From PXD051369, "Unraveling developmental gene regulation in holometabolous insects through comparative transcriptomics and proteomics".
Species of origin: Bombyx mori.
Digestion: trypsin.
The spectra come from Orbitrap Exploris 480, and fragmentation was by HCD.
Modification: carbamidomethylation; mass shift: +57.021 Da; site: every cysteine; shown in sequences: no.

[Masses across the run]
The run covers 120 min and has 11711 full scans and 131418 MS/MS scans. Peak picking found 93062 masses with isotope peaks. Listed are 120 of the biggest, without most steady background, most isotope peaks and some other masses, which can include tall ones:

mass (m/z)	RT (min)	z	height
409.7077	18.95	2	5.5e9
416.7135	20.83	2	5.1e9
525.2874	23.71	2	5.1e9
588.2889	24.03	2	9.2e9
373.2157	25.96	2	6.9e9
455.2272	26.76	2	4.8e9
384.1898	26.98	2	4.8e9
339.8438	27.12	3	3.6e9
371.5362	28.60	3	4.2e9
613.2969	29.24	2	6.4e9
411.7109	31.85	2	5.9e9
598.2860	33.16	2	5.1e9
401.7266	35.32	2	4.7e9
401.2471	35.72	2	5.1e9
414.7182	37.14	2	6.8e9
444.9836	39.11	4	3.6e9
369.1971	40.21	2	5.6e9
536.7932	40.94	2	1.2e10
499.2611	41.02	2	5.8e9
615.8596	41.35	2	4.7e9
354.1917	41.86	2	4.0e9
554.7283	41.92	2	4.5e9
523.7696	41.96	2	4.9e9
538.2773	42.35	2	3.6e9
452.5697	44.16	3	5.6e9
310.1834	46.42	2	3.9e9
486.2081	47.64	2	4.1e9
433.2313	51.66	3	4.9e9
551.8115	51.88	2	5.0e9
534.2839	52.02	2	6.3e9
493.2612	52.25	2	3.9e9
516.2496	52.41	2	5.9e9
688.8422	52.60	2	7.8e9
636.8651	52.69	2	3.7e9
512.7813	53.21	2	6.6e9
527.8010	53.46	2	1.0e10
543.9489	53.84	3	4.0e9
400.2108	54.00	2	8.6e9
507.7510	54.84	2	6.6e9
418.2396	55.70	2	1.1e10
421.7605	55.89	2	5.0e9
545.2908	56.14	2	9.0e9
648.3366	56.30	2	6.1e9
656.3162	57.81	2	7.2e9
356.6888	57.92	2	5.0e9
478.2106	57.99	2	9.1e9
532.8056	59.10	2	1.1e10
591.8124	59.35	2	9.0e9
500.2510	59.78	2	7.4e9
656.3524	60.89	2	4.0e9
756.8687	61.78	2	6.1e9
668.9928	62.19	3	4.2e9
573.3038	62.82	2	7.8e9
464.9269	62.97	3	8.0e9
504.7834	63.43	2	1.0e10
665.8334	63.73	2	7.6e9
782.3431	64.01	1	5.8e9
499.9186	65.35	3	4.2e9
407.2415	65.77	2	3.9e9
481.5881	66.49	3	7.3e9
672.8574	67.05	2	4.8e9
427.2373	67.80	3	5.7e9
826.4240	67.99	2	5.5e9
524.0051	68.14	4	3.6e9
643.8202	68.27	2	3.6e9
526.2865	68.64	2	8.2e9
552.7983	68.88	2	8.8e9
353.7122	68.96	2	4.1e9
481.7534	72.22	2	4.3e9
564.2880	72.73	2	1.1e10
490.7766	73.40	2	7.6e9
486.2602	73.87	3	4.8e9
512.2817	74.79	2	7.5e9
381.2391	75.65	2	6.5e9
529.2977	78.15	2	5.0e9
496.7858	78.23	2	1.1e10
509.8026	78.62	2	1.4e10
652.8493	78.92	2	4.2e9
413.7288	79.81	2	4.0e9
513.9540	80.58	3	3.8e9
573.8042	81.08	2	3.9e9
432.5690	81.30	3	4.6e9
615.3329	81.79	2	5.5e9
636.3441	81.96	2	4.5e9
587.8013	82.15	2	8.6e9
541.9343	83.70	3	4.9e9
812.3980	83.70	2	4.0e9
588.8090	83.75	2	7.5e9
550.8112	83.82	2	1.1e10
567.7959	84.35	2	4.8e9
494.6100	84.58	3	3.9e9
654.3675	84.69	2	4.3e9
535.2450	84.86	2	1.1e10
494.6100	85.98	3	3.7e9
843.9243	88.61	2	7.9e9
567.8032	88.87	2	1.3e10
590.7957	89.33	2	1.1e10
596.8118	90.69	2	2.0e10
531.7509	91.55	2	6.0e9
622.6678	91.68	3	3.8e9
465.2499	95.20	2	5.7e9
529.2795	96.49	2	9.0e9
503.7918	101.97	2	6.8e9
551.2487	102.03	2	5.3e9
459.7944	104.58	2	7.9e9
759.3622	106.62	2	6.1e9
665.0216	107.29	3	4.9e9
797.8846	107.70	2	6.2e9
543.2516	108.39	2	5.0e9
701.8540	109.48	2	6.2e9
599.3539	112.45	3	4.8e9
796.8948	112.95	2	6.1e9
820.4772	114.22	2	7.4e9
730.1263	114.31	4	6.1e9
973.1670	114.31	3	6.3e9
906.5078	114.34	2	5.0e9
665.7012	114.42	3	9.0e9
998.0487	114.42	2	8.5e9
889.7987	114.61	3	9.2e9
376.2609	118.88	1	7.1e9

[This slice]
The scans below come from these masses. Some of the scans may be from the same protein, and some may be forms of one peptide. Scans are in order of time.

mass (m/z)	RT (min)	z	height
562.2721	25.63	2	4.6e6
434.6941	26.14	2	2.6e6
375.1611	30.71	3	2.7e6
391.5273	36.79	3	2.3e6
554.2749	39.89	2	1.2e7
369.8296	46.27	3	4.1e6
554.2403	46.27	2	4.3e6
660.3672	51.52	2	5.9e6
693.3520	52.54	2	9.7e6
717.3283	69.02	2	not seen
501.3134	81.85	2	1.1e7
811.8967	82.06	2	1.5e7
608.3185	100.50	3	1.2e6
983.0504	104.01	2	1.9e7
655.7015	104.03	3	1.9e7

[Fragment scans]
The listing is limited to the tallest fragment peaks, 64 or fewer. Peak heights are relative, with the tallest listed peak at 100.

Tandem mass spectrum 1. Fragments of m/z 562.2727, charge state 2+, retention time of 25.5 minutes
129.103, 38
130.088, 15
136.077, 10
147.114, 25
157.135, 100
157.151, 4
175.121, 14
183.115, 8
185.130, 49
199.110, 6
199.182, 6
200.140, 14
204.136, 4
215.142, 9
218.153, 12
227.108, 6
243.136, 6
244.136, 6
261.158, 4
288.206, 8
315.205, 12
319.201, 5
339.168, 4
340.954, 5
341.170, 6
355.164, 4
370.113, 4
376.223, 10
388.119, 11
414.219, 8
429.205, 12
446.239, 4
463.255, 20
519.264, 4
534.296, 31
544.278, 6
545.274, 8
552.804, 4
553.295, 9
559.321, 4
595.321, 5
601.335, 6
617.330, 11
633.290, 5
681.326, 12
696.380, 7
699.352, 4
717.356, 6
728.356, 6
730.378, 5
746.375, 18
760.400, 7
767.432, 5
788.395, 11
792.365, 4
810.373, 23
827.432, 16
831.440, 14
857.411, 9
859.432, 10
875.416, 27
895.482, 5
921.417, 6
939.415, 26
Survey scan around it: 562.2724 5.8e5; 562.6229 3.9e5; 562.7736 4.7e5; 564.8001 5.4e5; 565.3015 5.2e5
Assignment: ALEEM[Oxidation]ASGTAK, 99%
Assignments:
147.11 y1
218.15 y2
319.20 y3
376.22 y4
463.26 y5
534.30 y6
681.33 y7
341.17 y7(2+)
810.37 y8
939.42 y9
185.13 b2
129.10 y1-18
130.09 y1-17
200.14 y2-18
617.33 y7-64
746.38 y8-64
792.37 y8-18
875.42 y9-64
921.42 y9-18
157.14 a2
215.14 internal LE-28
243.14 internal LE

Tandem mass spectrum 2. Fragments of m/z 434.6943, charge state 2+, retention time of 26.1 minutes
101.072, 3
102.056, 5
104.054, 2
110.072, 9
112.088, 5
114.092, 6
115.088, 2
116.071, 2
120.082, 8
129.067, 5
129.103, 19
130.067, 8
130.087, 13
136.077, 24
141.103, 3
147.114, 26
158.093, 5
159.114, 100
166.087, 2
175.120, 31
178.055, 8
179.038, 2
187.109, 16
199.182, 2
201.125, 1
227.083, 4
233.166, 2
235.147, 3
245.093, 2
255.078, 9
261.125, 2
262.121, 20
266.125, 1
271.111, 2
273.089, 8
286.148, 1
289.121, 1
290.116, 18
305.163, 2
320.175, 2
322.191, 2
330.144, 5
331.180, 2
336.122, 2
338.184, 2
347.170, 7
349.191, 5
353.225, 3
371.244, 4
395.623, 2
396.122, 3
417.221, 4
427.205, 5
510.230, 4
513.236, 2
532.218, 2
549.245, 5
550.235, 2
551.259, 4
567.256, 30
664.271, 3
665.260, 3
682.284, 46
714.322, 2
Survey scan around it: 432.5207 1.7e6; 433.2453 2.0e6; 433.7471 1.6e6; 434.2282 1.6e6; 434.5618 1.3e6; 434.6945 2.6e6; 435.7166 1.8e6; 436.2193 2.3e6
Assignment: SVDGYGDR, 99%
Assignments:
175.12 y1
347.17 y3
510.23 y4
567.26 y5
682.28 y6
187.11 b2
158.09 y1-17
330.14 y3-17
549.25 y5-18
550.24 y5-17
664.27 y6-18
665.26 y6-17
159.11 a2
336.12 internal DGY
112.09 imm(R-17)
136.08 imm(Y)

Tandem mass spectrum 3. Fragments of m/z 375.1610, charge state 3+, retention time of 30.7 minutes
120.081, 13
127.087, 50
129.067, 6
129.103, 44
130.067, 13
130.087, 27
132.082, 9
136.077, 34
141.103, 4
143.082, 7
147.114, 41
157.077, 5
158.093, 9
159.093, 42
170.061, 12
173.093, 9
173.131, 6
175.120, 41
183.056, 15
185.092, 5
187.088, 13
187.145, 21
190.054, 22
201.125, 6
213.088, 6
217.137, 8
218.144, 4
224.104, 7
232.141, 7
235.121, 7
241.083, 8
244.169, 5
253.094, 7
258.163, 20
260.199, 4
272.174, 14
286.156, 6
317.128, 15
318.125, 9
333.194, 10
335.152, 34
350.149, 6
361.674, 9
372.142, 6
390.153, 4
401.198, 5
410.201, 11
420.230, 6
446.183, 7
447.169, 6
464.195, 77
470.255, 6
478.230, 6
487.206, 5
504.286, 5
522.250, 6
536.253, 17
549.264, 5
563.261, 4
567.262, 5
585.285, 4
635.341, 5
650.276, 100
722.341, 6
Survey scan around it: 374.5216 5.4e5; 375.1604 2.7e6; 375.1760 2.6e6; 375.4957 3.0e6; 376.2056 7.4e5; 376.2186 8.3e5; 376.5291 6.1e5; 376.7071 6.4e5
Assignment: [Acetyl]-M[Oxidation]DPHDHWK, 99%
Assignments:
147.11 y1
333.19 y2
470.26 y3
585.29 y4
722.34 y5
361.67 y5(2+)
410.20 y6(2+)
190.05 b1
129.10 y1-18
130.09 y1-17
401.20 y6-18(2+)
241.08 b2-64
350.15 internal DPH
390.15 internal HDH
487.21 internal PHDH
159.09 imm(W)

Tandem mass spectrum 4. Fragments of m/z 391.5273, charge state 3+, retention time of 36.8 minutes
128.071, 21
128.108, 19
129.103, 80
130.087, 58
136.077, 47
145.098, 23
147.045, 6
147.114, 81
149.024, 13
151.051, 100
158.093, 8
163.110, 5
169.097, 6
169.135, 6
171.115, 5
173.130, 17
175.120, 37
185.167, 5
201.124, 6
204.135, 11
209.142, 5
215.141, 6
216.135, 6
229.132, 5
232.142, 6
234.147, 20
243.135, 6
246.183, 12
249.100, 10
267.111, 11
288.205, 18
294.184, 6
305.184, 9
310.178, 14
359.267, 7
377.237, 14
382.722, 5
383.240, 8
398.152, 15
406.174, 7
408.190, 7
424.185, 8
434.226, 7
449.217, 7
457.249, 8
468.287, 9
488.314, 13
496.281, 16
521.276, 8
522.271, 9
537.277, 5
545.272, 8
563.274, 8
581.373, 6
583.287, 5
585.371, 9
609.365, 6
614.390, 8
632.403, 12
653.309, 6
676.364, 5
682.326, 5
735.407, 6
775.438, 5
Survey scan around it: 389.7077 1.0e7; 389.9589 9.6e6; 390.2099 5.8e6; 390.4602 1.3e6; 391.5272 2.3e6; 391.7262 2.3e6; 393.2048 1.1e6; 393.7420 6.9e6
Assignment: MEHVLEEASK, 99%
Assignments:
147.11 y1
234.15 y2
305.18 y3
434.23 y4
563.27 y5
676.36 y6
775.44 y7
521.28 y9(2+)
398.15 b3
129.10 y1-18
130.09 y1-17
216.14 y2-18

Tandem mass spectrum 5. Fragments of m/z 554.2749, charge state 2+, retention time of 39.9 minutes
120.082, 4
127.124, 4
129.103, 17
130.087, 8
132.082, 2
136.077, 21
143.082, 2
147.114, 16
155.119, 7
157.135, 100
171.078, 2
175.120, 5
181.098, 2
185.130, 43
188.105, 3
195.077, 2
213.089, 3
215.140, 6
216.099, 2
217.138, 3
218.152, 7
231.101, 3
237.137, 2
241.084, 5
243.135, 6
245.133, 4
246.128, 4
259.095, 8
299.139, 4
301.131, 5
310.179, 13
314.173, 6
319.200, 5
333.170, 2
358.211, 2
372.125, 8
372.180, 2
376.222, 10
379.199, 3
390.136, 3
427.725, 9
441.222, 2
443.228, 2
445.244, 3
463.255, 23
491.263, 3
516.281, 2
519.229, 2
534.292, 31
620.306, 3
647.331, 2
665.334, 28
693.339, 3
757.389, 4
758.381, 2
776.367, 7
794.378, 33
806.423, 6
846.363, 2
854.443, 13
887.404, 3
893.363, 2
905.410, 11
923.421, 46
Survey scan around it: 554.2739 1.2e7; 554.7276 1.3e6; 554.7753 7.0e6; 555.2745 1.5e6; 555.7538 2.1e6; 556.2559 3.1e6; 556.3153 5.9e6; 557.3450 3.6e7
Relative to scan 1, this peptide measures about 16.00 Da lighter. The peaks in common include that scan's b2, y1, y2, y3, y4, y5 and y6. Moved by the same mass, divided by the ion's charge: scan 1's y7 to 665.33, y7(2+) to 333.17, y8 to 794.38, y9 to 923.42.
Assignment: ALEEMASGTAK, 99%
Assignments:
147.11 y1
218.15 y2
319.20 y3
376.22 y4
463.26 y5
534.29 y6
665.33 y7
333.17 y7(2+)
794.38 y8
923.42 y9
185.13 b2
314.17 b3
129.10 y1-18
130.09 y1-17
358.21 y4-18
445.24 y5-18
516.28 y6-18
776.37 y8-18
905.41 y9-18
157.14 a2
215.14 internal LE-28
216.10 internal ASG
231.10 internal EE-28
241.08 internal EE-18
243.14 internal LE
259.10 internal EE
372.13 internal EEM-18
372.18 internal LEE
390.14 internal EEM

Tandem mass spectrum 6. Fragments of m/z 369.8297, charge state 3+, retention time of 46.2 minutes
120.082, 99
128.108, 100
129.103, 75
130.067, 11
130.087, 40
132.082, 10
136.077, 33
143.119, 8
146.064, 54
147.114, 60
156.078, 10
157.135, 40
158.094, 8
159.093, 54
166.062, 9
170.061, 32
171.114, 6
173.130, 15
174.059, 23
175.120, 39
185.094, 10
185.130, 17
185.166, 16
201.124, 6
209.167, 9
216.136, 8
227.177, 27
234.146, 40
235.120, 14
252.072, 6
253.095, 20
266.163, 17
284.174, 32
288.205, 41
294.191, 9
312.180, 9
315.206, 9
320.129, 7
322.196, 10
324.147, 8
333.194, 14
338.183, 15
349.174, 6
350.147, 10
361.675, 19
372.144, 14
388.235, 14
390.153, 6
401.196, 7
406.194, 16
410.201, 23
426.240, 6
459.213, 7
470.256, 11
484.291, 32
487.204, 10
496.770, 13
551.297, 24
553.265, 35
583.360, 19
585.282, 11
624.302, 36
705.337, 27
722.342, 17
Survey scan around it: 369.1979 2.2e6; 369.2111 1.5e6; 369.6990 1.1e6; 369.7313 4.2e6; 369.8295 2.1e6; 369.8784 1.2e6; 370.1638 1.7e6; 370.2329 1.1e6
Against scan 3, the neutral mass is about 15.99 Da lighter. Shared peaks include that scan's y1, y2, y3, y4, y5, y5(2+) and y6(2+). Shifted by that mass: scan 3's b1 to 174.06.
Assignment: [Acetyl]-MDPHDHWK, 99%
Assignments:
147.11 y1
333.19 y2
470.26 y3
585.28 y4
722.34 y5
361.68 y5(2+)
410.20 y6(2+)
174.06 b1
129.10 y1-18
130.09 y1-17
401.20 y6-18(2+)
146.06 a1
350.15 internal DPH
390.15 internal HDH
159.09 imm(W)

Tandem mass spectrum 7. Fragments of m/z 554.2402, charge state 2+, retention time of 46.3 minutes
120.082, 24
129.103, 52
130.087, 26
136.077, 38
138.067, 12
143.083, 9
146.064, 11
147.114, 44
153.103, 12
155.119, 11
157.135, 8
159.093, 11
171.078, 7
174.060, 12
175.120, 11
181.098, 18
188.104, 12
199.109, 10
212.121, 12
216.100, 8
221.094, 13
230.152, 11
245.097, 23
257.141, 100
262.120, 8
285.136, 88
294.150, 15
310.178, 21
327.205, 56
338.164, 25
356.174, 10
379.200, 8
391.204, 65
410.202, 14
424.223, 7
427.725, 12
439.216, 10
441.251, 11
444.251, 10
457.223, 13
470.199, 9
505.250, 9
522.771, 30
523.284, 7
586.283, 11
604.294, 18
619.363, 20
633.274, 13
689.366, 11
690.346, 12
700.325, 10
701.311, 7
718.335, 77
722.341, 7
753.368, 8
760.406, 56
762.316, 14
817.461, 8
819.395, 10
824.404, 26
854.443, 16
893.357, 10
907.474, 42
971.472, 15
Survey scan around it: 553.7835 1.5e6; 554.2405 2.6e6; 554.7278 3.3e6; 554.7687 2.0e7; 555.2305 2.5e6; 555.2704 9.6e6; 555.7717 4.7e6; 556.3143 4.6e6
Same neutral mass as scan 6, in a different charge state and at about the same time. Recurring here: that scan's b1, y1, y5 and y6(2+).
Assignment: [Acetyl]-MDPHDHWK, 90%
Assignments:
147.11 y1
722.34 y5
819.40 y6
410.20 y6(2+)
174.06 b1
129.10 y1-18
130.09 y1-17
146.06 a1
159.09 imm(W)
Probable second peptide in the scan: HFATFNPM[Oxidation]K [z=2] - b2 285.14, y2 294.15, b3 356.17, y3 391.20, b4 457.22, y4 505.25, b5 604.29, b6 718.34, y6 753.37, y7 824.40, y8 971.47

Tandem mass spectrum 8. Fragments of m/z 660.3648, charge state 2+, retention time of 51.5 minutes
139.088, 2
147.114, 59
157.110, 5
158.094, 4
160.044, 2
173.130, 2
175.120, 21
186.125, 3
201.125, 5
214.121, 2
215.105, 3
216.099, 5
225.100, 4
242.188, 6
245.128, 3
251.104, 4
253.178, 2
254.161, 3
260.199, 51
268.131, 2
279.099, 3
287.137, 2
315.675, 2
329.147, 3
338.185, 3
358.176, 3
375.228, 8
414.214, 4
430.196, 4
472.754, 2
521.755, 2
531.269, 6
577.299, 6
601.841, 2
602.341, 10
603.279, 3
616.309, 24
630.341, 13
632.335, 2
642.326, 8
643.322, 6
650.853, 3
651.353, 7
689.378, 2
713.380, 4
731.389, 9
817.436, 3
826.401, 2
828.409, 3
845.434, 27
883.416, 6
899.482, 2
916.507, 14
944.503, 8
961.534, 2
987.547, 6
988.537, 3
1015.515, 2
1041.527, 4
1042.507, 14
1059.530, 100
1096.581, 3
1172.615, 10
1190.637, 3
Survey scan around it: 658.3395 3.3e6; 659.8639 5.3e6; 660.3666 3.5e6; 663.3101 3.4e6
Assignment: RPNYVTNVDLK picked at isotope +1, 99%
Assignments:
147.11 y1
260.20 y2
375.23 y3
254.16 b2
531.27 b4
630.34 b5
315.68 b5(2+)
731.39 b6
845.43 b7
944.50 b8
472.75 b8(2+)
1059.53 b9
1172.62 b10
242.19 y2-18
713.38 b6-18
828.41 b7-17
414.21 b7-18(2+)
1041.53 b9-18
1042.51 b9-17
521.76 b9-17(2+)
602.34 a5
817.44 a7
916.51 a8
650.85 prec-18(2+)
651.35 prec-17(2+)
173.13 internal VT-28
186.13 internal NV-28
201.13 internal VT
214.12 internal NV
215.11 internal VD
216.10 internal TN
329.15 internal NVD
430.20 internal TNVD

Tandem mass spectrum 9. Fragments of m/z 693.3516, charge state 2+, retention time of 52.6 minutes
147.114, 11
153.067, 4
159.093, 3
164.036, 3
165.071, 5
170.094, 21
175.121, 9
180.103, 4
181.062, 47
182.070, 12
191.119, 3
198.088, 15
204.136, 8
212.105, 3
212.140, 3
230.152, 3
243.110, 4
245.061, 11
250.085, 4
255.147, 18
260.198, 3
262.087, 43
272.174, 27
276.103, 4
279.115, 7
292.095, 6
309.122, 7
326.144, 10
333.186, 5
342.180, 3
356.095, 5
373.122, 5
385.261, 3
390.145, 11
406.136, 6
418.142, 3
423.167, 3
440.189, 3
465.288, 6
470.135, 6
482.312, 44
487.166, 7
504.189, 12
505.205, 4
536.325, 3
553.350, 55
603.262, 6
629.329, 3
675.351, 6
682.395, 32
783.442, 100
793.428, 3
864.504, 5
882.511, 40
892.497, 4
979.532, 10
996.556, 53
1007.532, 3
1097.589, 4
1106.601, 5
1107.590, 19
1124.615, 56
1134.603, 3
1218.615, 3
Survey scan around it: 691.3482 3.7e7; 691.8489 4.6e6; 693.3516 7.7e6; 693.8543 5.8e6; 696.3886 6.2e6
Assignment: NM[Oxidation]QNVTEAPLPR, 99%
Assignments:
175.12 y1
272.17 y2
385.26 y3
482.31 y4
553.35 y5
682.40 y6
783.44 y7
882.51 y8
996.56 y9
1124.62 y10
262.09 b2
390.15 b3
504.19 b4
603.26 b5
255.15 y2-17
465.29 y4-17
536.33 y5-17
333.19 y6-17(2+)
864.50 y8-18
979.53 y9-17
1106.60 y10-18
1107.59 y10-17
198.09 b2-64
245.06 b2-17
373.12 b3-17
440.19 b4-64
487.17 b4-17
243.11 internal QN
276.10 internal M[Oxidation]Q
342.18 internal QNV

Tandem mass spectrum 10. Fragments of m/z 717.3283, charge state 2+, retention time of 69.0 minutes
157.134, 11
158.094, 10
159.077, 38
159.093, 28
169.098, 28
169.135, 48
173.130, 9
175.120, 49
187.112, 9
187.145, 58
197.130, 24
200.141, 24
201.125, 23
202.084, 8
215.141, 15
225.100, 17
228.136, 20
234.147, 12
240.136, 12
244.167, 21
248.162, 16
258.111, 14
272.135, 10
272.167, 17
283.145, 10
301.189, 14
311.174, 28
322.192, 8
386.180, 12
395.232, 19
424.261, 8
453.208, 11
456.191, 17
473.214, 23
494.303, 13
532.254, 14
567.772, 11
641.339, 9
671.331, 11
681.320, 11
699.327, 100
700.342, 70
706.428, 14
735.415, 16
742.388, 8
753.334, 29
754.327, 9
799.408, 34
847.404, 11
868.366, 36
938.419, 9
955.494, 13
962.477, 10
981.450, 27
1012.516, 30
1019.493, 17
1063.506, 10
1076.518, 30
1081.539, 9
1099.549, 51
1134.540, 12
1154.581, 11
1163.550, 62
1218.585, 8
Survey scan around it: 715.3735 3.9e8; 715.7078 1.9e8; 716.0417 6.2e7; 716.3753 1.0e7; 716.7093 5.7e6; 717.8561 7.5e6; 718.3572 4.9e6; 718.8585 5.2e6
Assignment: LDSHLDWYNDR, 90%
Assignments:
175.12 y1
753.33 y5
868.37 y6
981.45 y7
453.21 b4
681.32 b6
158.09 y1-17
272.14 y2-18
386.18 y3-18
201.13 a2
159.09 imm(W)

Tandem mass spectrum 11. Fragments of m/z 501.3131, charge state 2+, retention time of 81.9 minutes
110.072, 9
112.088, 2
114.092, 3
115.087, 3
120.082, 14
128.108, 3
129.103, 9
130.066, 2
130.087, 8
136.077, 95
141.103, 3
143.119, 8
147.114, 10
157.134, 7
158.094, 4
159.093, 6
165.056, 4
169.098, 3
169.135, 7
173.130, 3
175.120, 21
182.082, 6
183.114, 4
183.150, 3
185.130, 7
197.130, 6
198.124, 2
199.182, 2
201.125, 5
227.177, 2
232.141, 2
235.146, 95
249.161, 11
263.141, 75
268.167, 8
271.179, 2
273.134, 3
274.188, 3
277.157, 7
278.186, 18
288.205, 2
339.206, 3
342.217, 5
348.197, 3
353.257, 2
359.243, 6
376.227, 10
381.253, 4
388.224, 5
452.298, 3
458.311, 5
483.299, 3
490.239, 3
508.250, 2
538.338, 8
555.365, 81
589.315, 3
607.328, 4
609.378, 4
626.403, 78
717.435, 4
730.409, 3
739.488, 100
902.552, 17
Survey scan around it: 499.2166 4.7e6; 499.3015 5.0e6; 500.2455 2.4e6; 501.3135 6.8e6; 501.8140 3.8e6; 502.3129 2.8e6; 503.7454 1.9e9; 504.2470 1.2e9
Assignment: VYIAPVALR, 99%
Assignments:
175.12 y1
288.21 y2
359.24 y3
458.31 y4
555.37 y5
278.19 y5(2+)
626.40 y6
739.49 y7
902.55 y8
263.14 b2
376.23 b3
158.09 y1-17
271.18 y2-17
342.22 y3-17
538.34 y5-17
609.38 y6-17
235.15 a2
141.10 internal AP-28
157.13 internal IA-28
169.10 internal AP
169.14 internal PV-28
185.13 internal IA
197.13 internal PV
249.16 internal YI-28
268.17 internal APV
277.16 internal YI
339.21 internal APVA
348.20 internal YIA
381.25 internal IAPV
112.09 imm(R-17)
136.08 imm(Y)

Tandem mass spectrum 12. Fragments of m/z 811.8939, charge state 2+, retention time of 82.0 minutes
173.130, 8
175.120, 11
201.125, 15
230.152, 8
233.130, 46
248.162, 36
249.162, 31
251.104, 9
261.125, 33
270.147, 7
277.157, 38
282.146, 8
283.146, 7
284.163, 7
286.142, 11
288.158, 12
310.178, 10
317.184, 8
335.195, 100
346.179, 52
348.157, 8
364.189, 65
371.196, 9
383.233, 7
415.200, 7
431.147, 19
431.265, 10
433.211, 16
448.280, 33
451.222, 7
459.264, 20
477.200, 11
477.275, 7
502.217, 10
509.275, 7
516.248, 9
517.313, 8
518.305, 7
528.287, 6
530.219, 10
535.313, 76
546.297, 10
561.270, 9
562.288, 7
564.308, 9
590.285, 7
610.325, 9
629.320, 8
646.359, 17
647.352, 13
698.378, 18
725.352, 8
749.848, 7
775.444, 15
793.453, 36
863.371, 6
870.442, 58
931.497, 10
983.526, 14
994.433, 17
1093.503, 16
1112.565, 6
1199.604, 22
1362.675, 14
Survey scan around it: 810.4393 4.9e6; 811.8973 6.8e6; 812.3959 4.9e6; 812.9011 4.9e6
Assignment: YPYSELPYTAQYK, 99%
Assignments:
310.18 y2
509.28 y4
610.33 y5
870.44 y7
983.53 y8
1112.57 y9
1199.60 y10
1362.68 y11
261.13 b2
233.13 a2

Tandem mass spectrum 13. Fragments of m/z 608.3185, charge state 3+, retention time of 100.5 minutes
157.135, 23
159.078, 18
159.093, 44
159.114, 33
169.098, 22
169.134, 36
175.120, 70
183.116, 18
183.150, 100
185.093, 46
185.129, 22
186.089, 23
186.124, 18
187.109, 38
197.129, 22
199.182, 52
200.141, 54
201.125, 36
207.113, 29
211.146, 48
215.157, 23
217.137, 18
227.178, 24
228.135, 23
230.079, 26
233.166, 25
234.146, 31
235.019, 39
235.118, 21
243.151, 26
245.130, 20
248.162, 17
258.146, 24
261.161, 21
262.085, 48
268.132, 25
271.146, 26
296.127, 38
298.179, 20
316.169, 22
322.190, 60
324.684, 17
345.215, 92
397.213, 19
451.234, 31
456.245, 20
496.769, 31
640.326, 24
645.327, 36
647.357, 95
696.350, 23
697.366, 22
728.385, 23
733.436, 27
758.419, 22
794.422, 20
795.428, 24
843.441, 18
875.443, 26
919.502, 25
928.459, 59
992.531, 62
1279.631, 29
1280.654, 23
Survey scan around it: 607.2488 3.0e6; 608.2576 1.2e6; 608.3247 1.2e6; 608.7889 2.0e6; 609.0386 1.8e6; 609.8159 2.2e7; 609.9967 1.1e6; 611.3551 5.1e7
Assignment: VSFPLSAEPHITFYSK, 99%
Assignments:
234.15 y2
397.21 y3
645.33 y5
758.42 y6
992.53 y8
496.77 y8(2+)
1279.63 y11
187.11 b2
640.33 b12(2+)
169.10 b2-18
316.17 b3-18
159.11 a2

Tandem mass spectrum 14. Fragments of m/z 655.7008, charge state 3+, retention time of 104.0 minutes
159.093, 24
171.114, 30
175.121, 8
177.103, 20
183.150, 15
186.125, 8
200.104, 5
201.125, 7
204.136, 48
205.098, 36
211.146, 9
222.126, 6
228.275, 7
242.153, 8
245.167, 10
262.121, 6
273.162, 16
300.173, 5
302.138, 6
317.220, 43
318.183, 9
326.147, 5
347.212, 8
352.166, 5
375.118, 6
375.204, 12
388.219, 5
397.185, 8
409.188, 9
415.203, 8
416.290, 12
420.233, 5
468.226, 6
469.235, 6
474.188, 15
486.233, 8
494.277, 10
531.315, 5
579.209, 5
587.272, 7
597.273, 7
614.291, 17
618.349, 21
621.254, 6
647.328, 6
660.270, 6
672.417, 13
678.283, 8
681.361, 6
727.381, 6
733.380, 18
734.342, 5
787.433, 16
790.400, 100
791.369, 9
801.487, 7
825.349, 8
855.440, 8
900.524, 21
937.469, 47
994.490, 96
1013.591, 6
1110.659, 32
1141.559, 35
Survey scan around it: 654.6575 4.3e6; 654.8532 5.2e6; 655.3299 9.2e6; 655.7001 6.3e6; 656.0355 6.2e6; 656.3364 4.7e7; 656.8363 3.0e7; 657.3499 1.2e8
Assignment: AGGSAAAQLQPLLDNQIGLK, 85%; else anything else, 15%
Assignments:
317.22 y3
672.42 y6
787.43 y7
900.52 y8
1013.59 y9
1110.66 y10
415.20 b6
486.23 b7
614.29 b8
727.38 b9
855.44 b10
326.15 b5-18
397.19 b6-18
468.23 b7-18
597.27 b8-17
681.36 internal PLLDNQ
Probable second peptide in the scan: GIFGFGDSDVIGK [z=2] - b2 171.11, y2 204.14, b3 318.18, b4 375.20, y4 416.29, y5 531.32, y6 618.35, y7 733.38, y8 790.40, y9 937.47, y10 994.49, y11 1141.56

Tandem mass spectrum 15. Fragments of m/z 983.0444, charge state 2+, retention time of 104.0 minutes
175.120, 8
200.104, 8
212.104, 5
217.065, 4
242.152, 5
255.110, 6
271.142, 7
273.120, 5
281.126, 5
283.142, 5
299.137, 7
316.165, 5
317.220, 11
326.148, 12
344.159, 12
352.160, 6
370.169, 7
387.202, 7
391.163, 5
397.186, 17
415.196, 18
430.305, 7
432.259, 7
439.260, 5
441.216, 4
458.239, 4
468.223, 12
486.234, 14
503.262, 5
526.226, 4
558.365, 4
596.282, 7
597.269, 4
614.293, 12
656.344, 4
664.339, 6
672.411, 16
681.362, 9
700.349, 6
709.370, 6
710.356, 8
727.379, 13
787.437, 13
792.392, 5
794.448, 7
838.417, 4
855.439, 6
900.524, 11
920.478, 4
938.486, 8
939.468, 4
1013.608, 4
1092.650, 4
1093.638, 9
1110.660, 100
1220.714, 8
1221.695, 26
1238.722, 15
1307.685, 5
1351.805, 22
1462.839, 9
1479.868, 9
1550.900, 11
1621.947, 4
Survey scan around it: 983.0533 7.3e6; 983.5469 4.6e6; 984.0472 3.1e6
The same neutral mass as scan 14, at another charge and at about the same time. The peaks in common include scan 14's b9, b10, y3, y6, y7, y8, y9 and y10.
Assignment: AGGSAAAQLQPLLDNQIGLK, 99%
Assignments:
317.22 y3
430.31 y4
558.37 y5
672.41 y6
787.44 y7
900.52 y8
1013.61 y9
1110.66 y10
1238.72 y11
1351.81 y12
1479.87 y13
1550.90 y14
1621.95 y15
273.12 b4
344.16 b5
415.20 b6
486.23 b7
614.29 b8
727.38 b9
855.44 b10
1092.65 y10-18
1093.64 y10-17
1220.71 y11-18
1221.70 y11-17
1462.84 y13-17
255.11 b4-18
326.15 b5-18
397.19 b6-18
468.22 b7-18
596.28 b8-18
597.27 b8-17
709.37 b9-18
710.36 b9-17
838.42 b10-17
316.17 a5
387.20 a6
458.24 a7
200.10 internal AQ
242.15 internal QL
271.14 internal AAQ
439.26 internal PLLD
681.36 internal PLLDNQ

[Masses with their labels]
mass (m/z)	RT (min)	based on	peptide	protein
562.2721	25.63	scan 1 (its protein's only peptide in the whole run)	ALEEM[Oxidation]ASGTAK	ATP synthase F(0) complex subunit e, mitochondrial (Q1HQ06) (rests on one peptide)
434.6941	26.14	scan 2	SVDGYGDR	Uncharacterized protein (A0A8R2AKZ3)
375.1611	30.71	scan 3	[Acetyl]-M[Oxidation]DPHDHWK	Uncharacterized protein (A0A8R2AKZ3)
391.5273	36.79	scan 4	MEHVLEEASK	Mitochondrial import inner membrane translocase subunit TIM44 (A0A8R2ATN2)
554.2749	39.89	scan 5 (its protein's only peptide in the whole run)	ALEEMASGTAK	ATP synthase F(0) complex subunit e, mitochondrial (Q1HQ06) (rests on one peptide)
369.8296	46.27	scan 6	[Acetyl]-MDPHDHWK	Uncharacterized protein (A0A8R2AKZ3)
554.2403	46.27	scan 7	[Acetyl]-MDPHDHWK	Uncharacterized protein (A0A8R2AKZ3)
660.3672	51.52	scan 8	RPNYVTNVDLK picked at isotope +1	Uncharacterized protein (A0A8R2AKZ3)
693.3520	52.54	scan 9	NM[Oxidation]QNVTEAPLPR	Proteasome beta subunit (Q1HQ18)
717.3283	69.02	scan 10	LDSHLDWYNDR	Uncharacterized protein (A0A8R2AKZ3)
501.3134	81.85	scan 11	VYIAPVALR	Mitochondrial import inner membrane translocase subunit TIM44 (A0A8R2ATN2)
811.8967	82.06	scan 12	YPYSELPYTAQYK	Uncharacterized protein (A0A8R2AKZ3)
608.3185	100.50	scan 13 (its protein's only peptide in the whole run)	VSFPLSAEPHITFYSK	Uncharacterized protein (A0A8R2LUP5) (rests on one peptide)
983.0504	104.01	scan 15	AGGSAAAQLQPLLDNQIGLK	Proteasome beta subunit (Q1HQ18)
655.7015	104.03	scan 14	AGGSAAAQLQPLLDNQIGLK	Proteasome beta subunit (Q1HQ18)

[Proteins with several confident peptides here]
- Scans 2, 3, 6, 7, 8, 10 and 12: 5 peptides of Uncharacterized protein (101746622, A0A8R2AKZ3). These scans cover residues 1-8, 12-35, 288-298 and 343-350 of its 425 residues.
- Scans 4 and 11: 2 peptides of Mitochondrial import inner membrane translocase subunit TIM44 (A0A8R2ATN2). These scans cover residues 118-127 and 188-196 of its 436 residues.
- Scans 9, 14 and 15: 2 peptides of Proteasome beta subunit (100101166, Q1HQ18). These scans cover residues 156-187 of its 232 residues.